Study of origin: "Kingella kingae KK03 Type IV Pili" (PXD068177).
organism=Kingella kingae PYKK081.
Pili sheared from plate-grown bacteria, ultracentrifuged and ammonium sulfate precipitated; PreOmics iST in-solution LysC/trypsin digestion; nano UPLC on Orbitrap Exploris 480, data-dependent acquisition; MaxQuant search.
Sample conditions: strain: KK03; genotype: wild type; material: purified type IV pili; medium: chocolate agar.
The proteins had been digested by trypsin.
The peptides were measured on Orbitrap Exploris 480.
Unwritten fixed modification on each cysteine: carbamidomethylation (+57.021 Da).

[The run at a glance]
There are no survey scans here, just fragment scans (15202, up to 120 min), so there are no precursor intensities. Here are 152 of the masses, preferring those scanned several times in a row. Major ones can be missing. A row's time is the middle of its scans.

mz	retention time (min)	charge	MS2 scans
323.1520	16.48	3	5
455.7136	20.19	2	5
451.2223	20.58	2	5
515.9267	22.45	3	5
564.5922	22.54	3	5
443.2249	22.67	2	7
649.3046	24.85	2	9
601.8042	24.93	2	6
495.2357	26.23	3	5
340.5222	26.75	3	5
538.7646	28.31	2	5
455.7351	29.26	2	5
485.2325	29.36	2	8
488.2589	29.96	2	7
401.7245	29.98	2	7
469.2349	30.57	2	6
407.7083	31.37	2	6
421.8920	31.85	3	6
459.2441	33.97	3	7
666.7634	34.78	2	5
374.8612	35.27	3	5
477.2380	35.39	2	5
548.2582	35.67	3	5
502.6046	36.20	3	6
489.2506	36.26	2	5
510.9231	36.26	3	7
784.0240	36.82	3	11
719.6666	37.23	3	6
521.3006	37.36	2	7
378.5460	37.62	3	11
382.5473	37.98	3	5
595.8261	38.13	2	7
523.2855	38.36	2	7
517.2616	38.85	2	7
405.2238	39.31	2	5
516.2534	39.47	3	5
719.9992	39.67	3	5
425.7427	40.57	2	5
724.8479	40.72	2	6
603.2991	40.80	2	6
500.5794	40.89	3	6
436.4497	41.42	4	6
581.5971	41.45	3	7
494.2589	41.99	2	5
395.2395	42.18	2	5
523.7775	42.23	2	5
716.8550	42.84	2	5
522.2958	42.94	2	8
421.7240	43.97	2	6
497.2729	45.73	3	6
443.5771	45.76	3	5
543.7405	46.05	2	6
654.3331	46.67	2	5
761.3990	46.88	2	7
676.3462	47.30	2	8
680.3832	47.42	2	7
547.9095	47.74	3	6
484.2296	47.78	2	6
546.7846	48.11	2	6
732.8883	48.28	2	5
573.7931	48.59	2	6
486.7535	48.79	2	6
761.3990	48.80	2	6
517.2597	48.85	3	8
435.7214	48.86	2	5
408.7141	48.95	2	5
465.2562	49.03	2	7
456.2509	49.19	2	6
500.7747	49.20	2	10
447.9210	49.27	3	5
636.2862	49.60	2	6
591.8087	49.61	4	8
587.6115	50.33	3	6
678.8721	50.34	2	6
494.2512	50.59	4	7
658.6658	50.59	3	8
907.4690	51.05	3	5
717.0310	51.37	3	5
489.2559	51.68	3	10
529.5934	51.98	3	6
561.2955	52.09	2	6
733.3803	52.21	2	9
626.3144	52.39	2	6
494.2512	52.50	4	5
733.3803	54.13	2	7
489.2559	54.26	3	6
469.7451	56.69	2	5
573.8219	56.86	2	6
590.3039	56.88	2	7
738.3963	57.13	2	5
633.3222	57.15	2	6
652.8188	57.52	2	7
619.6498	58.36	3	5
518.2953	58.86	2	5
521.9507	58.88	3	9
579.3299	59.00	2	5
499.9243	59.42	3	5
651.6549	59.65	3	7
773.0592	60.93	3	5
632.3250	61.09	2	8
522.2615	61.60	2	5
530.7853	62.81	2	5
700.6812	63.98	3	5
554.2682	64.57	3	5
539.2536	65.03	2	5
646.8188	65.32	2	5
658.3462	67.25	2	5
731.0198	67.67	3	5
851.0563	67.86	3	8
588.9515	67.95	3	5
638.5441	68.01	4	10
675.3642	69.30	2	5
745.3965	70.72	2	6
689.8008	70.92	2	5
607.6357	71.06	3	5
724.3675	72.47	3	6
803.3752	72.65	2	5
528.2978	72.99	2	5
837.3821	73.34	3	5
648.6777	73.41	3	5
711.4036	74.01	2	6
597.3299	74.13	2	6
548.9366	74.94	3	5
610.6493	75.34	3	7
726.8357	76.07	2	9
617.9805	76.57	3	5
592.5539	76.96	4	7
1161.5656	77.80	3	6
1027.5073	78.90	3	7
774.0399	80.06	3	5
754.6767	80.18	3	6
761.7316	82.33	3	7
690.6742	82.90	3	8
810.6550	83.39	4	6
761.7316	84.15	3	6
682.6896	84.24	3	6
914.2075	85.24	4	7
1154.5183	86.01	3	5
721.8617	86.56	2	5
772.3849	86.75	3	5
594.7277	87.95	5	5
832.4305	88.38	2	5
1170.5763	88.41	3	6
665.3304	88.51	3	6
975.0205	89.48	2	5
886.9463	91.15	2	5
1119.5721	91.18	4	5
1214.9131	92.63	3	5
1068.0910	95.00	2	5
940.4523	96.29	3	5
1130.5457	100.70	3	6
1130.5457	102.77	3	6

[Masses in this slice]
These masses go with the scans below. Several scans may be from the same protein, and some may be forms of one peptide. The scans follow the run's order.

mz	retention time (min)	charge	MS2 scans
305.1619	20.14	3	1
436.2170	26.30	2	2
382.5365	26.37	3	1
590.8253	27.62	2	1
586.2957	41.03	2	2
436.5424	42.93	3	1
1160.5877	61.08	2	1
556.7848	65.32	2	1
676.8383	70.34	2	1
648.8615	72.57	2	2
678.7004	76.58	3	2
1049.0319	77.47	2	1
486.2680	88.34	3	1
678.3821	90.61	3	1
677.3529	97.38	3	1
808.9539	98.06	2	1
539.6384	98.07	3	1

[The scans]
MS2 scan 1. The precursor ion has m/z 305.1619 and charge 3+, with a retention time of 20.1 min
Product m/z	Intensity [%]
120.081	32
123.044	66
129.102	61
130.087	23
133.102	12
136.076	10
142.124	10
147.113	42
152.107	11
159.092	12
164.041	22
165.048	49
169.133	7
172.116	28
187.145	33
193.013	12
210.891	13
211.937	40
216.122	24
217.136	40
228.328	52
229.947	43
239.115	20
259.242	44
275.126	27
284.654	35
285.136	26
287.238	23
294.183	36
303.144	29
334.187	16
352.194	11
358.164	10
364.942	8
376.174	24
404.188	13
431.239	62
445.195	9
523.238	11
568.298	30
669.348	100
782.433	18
Matched peaks: 669.348 y5; 431.239 y3; 129.102 y1-18; 147.113 y1; 217.136 a2; 294.183 y2; 284.654 y4^2; 120.081 imm(F); 568.298 y4; 376.174 int THH; 216.122 y3^2; 130.087 y1-17; 782.433 y6; 523.238 int THHF; 358.164 int THH-18
Suggested sequence: MLTHHFK 99%

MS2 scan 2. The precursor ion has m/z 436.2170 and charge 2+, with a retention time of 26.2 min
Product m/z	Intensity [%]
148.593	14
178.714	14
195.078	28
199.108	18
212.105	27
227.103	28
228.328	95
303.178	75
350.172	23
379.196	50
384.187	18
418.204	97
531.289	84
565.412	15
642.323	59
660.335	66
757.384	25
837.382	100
Matched peaks: 418.204 y4; 531.289 y5; 303.178 y3; 660.335 y6; 642.323 y6-18; 379.196 y7^2; 195.078 b2-17; 227.103 int PE; 212.105 b2; 757.384 y7; 199.108 int PE-28
Suggested sequence: NPEIDAGR 99%

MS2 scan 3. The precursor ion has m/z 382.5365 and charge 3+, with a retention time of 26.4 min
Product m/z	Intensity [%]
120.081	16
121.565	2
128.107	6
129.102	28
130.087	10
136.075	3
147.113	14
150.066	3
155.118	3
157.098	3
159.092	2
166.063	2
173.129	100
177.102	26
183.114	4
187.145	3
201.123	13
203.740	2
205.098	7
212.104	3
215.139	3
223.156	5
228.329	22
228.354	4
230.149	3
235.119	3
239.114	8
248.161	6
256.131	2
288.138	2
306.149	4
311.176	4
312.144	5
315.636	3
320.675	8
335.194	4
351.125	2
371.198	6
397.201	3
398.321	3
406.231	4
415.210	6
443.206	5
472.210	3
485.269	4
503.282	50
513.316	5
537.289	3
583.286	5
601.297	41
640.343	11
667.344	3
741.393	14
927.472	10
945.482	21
Matched peaks: 173.129 a2; 503.282 y5; 129.102 y1-18; 177.102 int GF-28; 945.482 y9; 120.081 imm(F); 741.393 y7; 147.113 y1; 201.123 b2; 640.343 y6; 927.472 y9-18; 130.087 y1-17; 320.675 y6^2; 239.114 int TH; 205.098 int GF; 248.161 y2; 371.198 y7^2; 443.206 int GFTH; 335.194 y3; 183.114 b2-18; 485.269 y5-18; 406.231 y4; 157.098 int VG; 397.201 b8-18^2; 230.149 a3; 235.119 int HP; 256.131 int PAS; 159.092 y3-18^2
Suggested sequence: TVGFTHPASTK 99%

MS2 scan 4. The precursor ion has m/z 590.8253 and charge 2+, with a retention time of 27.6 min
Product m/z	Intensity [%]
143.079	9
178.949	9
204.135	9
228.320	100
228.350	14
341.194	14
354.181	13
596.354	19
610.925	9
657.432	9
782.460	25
Matched peaks: 782.460 y8; 596.354 y6; 341.194 y3; 204.135 y2
Suggested sequence: AGGNVSVVGVHGK 90%

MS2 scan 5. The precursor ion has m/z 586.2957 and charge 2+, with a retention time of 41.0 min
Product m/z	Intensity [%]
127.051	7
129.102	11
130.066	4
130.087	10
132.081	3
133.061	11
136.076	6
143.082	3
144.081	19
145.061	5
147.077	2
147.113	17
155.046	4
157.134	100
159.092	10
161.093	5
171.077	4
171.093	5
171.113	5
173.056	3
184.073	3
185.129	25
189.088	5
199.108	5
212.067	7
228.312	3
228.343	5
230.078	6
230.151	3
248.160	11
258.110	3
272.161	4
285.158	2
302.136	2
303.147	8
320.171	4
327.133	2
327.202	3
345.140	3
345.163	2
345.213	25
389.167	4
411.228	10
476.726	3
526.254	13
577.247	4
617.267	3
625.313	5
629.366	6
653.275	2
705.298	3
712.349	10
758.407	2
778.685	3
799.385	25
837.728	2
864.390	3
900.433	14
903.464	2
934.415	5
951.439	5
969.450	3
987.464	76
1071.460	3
Matched peaks: 157.134 a2; 987.464 y9; 799.385 y7; 185.129 b2; 147.113 y1; 900.433 y8; 526.254 y4; 248.160 y2; 129.102 y1-18; 411.228 y3; 712.349 y6; 130.087 y1-17; 136.076 imm(Y); 189.088 int ST; 625.313 y5; 161.093 int ST-28; 272.161 b3; 389.167 int SSVD; 171.077 int ST-18; 969.450 y9-18; 230.151 y2-18; 302.136 int SVD
Suggested sequence: AISTSSVDYTK 99%

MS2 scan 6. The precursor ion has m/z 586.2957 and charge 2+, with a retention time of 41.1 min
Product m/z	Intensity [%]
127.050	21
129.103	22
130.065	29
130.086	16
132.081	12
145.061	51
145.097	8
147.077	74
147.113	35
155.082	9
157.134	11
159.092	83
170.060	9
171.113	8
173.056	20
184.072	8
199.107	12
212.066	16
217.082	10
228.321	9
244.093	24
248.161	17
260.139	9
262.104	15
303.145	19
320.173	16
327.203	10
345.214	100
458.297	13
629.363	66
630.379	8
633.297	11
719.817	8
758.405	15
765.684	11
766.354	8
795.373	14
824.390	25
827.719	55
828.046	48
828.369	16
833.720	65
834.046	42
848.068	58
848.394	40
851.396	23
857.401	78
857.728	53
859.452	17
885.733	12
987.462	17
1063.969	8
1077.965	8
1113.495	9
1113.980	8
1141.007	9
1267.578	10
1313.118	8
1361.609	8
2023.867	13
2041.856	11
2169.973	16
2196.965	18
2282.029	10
Same precursor as scan 5 and at about the same time. Recurring here: that scan's y1, y2 and y9.
Matched peaks: 147.113 y1; 129.103 y1-18; 987.462 y9; 248.161 y2; 130.086 y1-17; 157.134 a2
Suggested sequence: AISTSSVDYTK 90%

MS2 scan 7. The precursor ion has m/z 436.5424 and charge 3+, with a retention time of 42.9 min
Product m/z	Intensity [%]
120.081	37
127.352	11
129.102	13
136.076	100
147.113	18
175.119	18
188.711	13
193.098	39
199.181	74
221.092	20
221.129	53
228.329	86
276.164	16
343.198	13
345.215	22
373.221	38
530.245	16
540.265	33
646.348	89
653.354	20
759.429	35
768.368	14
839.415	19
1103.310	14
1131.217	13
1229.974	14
Matched peaks: 136.076 imm(Y); 221.129 a2; 120.081 imm(F); 540.265 y4; 653.354 y5; 839.415 y7; 175.119 y1; 530.245 y9^2; 768.368 b7
Suggested sequence: TFGYADLHNNR 99%

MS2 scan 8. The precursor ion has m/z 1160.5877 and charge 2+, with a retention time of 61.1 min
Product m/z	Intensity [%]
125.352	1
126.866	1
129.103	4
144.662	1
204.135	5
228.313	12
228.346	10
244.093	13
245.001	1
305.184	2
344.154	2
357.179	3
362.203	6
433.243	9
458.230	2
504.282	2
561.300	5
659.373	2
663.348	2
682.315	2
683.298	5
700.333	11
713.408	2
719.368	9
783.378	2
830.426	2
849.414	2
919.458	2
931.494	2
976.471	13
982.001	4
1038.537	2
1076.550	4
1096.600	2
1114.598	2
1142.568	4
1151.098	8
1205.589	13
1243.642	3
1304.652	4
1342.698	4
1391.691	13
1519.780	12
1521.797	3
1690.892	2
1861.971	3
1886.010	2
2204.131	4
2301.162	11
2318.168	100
Matched peaks: 1391.691 b13; 1304.652 b12; 1342.698 y12; 1243.642 y11; 663.348 y12-17^2
Suggested sequence: AYAHASYITVNISSPNTQNLR 60%
Probably co-isolated: DQITGNAVKSVEVGAEGTGAAGTGK, charge 2, m/z 1159.09; its peaks: 204.135 y2; 244.093 b2; 305.184 y3; 357.179 b3; 362.203 y4; 433.243 y5; 561.300 y7; 719.368 y9; 976.471 y12

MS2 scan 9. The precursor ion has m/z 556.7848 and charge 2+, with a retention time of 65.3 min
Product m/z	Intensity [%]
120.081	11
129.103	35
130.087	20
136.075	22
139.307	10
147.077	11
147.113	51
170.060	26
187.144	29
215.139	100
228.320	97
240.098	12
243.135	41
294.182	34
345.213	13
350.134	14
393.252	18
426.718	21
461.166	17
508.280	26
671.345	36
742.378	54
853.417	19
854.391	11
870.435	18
Matched peaks: 215.139 a2; 742.378 y6; 147.113 y1; 243.135 b2; 671.345 y5; 129.103 y1-18; 294.182 y2; 508.280 y4; 136.075 imm(Y); 426.718 y7-18^2; 130.087 y1-17; 853.417 y7-17; 393.252 y3; 870.435 y7; 350.134 int AYD; 120.081 imm(F)
Suggested sequence: LEQAYDVFK 99%

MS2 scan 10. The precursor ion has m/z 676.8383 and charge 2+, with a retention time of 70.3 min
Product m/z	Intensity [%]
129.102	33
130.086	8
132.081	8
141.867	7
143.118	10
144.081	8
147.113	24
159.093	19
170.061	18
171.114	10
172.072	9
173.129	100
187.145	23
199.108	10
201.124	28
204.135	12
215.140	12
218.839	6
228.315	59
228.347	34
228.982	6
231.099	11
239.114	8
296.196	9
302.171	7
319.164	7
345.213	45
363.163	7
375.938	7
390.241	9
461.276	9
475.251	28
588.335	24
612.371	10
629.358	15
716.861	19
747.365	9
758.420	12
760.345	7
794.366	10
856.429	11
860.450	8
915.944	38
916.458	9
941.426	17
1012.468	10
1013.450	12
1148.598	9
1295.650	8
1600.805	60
Matched peaks: 129.102 y1-18; 147.113 y1; 941.426 y9; 1012.468 y10; 143.118 a2; 794.366 y8; 171.114 b2; 390.241 y4; 130.086 y1-17; 1295.650 y13
Suggested sequence: GIGLAFSSDDSGVK 90%

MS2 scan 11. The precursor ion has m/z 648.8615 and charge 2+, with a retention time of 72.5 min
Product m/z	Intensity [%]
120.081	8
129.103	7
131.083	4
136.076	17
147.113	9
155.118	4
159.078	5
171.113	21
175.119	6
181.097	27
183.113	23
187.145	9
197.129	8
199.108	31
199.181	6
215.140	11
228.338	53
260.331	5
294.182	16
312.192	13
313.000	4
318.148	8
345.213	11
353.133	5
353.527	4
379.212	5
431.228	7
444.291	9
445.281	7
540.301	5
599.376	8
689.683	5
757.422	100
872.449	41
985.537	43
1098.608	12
Matched peaks: 757.422 y7; 985.537 y9; 872.449 y8; 199.108 b2; 181.097 b2-18; 171.113 a2; 294.182 b3-18; 312.192 b3; 1098.608 y10; 215.140 int TI; 444.291 y4; 187.145 int TI-28; 197.129 int TI-18; 175.119 y1; 540.301 b5; 379.212 y7^2
Suggested sequence: PTIIDPTDAVVR 99%

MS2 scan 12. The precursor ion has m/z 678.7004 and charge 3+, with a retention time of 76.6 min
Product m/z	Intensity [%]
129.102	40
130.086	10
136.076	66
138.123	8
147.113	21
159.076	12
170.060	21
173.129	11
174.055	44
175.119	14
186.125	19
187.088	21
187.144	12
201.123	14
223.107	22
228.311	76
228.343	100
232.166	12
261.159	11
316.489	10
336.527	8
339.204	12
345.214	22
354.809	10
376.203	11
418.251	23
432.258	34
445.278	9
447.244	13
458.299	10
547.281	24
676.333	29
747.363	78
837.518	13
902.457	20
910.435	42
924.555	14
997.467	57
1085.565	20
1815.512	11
Matched peaks: 747.363 y7; 136.076 imm(Y); 997.467 y9; 910.435 y8; 432.258 y4; 676.333 y6; 547.281 y5; 186.125 b2; 175.119 y1; 924.555 b9; 837.518 b8; 339.204 int PQI
Suggested sequence: GKPQILLSSISYAEDGSIR 99%

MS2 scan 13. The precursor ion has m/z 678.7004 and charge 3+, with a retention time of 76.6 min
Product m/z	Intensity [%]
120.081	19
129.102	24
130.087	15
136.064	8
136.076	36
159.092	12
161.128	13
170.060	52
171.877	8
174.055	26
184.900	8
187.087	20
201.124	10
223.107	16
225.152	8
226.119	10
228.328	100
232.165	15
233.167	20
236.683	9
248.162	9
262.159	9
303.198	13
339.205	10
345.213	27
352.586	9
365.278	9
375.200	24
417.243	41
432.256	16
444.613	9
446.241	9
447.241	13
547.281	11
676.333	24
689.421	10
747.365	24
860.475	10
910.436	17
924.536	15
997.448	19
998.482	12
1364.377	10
The same precursor as scan 12 and at about the same time. Shared peaks include that scan's b9, y4, y5, y6, y7, y8 and y9.
Matched peaks: 136.076 imm(Y); 676.333 y6; 747.365 y7; 997.448 y9; 910.436 y8; 432.256 y4; 924.536 b9; 547.281 y5; 339.205 int PQI
Suggested sequence: GKPQILLSSISYAEDGSIR 90%

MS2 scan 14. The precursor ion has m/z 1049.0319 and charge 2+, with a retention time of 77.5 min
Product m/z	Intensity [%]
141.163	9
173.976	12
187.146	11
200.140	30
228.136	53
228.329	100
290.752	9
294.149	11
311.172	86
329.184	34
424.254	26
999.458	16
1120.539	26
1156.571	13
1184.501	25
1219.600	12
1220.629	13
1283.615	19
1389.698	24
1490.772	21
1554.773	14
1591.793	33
Matched peaks: 311.172 b3-18; 228.136 b2; 329.184 b3; 200.140 a2; 1120.539 y10-64; 424.254 b4-18; 1490.772 y14-64; 1283.615 y11; 999.458 y8; 1554.773 y14; 294.149 y2
Suggested sequence: NLTITTGLVNANTTEM[+15.9949]LM[+15.9949]K 90%

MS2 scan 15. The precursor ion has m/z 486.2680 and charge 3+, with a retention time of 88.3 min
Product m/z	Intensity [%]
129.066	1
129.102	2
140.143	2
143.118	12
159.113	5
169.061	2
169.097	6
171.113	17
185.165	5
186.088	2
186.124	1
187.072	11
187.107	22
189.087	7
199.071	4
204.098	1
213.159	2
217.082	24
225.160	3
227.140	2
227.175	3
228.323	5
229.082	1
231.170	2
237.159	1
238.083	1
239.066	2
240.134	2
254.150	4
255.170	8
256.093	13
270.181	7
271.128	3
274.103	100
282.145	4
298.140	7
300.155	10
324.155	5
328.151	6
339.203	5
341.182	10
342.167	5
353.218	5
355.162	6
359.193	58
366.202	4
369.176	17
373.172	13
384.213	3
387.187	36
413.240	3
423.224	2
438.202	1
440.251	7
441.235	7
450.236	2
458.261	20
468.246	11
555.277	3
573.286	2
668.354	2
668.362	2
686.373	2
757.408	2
Matched peaks: 458.261 b4; 440.251 b4-18; 441.235 b4-17; 413.240 y7^2
Suggested sequence: KTVESSLKTSITY 40%

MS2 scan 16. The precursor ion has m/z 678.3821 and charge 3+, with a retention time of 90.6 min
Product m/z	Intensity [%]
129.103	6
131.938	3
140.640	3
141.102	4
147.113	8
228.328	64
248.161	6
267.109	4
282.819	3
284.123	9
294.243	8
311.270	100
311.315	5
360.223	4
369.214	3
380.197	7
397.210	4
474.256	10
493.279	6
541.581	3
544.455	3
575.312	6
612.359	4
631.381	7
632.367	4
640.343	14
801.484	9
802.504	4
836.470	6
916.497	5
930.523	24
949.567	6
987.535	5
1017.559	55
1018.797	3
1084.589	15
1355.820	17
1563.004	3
Matched peaks: 1084.589 y10; 640.343 b5; 474.256 y4; 801.484 y7; 284.123 int PAD; 147.113 y1; 380.197 b3; 575.312 y5; 248.161 y2; 836.470 b7; 129.103 y1-18; 493.279 b4; 949.567 b8; 916.497 y8; 987.535 y9; 267.109 b2; 397.210 int LPAD
Suggested sequence: EHIIFPVLPADLITPETK 99%

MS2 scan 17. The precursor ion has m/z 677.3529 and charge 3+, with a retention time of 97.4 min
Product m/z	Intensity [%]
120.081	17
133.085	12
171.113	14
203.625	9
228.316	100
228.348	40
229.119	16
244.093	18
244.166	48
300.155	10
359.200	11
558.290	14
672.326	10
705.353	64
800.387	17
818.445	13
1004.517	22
Matched peaks: 705.353 y6; 244.166 y2; 1004.517 y9; 244.093 int DQ; 120.081 imm(F); 800.387 b8; 229.119 int LD; 171.113 b2; 558.290 y5; 818.445 y7; 300.155 int DAI
Suggested sequence: VADQISDAILDAIFAQDPK 90%

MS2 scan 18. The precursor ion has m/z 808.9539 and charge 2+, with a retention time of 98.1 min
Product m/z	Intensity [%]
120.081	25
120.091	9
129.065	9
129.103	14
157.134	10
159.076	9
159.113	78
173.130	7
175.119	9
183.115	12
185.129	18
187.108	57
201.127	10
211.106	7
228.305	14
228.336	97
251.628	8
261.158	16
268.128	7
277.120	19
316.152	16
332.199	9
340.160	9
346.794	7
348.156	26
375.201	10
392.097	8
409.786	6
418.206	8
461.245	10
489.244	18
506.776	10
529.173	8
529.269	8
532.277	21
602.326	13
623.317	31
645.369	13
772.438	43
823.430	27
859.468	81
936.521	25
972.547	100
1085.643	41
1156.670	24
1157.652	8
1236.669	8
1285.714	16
Matched peaks: 972.547 y9; 859.468 y8; 772.438 y7; 1085.643 y10; 348.156 int FEA; 120.081 imm(F); 1156.670 y11; 532.277 b5; 277.120 int FE; 489.244 y4; 185.129 b2; 1285.714 y12; 602.326 y5; 645.369 b6; 461.245 b4; 157.134 a2; 175.119 y1; 332.199 b3; 418.206 y3
Suggested sequence: ALFEAILSGLLANER 99%

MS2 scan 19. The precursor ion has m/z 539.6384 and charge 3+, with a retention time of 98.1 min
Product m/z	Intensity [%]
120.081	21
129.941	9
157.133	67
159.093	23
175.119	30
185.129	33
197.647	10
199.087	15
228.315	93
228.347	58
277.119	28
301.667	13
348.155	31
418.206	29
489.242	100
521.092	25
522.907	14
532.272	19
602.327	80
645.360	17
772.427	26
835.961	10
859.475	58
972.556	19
Same neutral mass as scan 18, at another charge and at about the same time. Recurring here: that scan's b6, y1, y3, y4, y5, y7, y8 and y9.
Matched peaks: 489.242 y4; 602.327 y5; 157.133 a2; 859.475 y8; 185.129 b2; 348.155 int FEA; 175.119 y1; 418.206 y3; 277.119 int FE; 772.427 y7; 120.081 imm(F); 972.556 y9; 532.272 b5; 645.360 b6; 301.667 y5^2
Suggested sequence: ALFEAILSGLLANER 99%

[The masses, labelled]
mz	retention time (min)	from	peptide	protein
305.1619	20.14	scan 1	MLTHHFK	tdh
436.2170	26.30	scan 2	NPEIDAGR	tdh
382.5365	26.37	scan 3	TVGFTHPASTK	CNP1-like family (A0AAX2J526)
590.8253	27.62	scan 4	AGGNVSVVGVHGK	tdh
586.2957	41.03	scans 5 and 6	AISTSSVDYTK	tdh
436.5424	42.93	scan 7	TFGYADLHNNR	CNP1-like family (A0AAX2J526)
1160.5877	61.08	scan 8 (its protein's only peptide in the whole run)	AYAHASYITVNISSPNTQNLR (uncertain)	pyrD, if the peptide is right (rests on one peptide)
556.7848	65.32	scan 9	LEQAYDVFK	tdh
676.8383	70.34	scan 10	GIGLAFSSDDSGVK	Myxococcus xanthus paralogous domain (A0AAX2J7V6)
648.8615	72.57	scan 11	PTIIDPTDAVVR	tdh
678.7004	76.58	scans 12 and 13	GKPQILLSSISYAEDGSIR	CNP1-like family (A0AAX2J526)
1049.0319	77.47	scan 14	NLTITTGLVNANTTEM[+15.9949]LM[+15.9949]K	tdh
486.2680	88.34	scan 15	KTVESSLKTSITY (only a guess)	-
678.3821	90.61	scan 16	EHIIFPVLPADLITPETK	metK
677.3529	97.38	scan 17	VADQISDAILDAIFAQDPK	metK
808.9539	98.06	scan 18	ALFEAILSGLLANER	Myxococcus xanthus paralogous domain (A0AAX2J7V6)
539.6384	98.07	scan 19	ALFEAILSGLLANER	Myxococcus xanthus paralogous domain (A0AAX2J7V6)

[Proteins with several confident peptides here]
- Scans 1, 2, 4, 5, 6, 9, 11 and 14: 7 peptides of L-threonine 3-dehydrogenase (tdh, A0AAX2J7B6). These scans cover residues 20-31, 49-56, 258-270, 283-319 and 323-331 of its 346 residues.
- Scans 3, 7, 12 and 13: 3 peptides of CNP1-like family (NCTC10529_01795, A0AAX2J526). These scans cover residues 64-82, 119-129 and 178-188 of its 190 residues.
- Scans 10, 18 and 19: 2 peptides of Myxococcus xanthus paralogous domain (NCTC10529_02036, A0AAX2J7V6). These scans cover residues 95-108 and 111-125 of its 130 residues.
- Scans 16 and 17: 2 peptides of S-adenosylmethionine synthase (metK, A0AAX2J6Q7). These scans cover residues 19-37 and 209-226 of its 389 residues.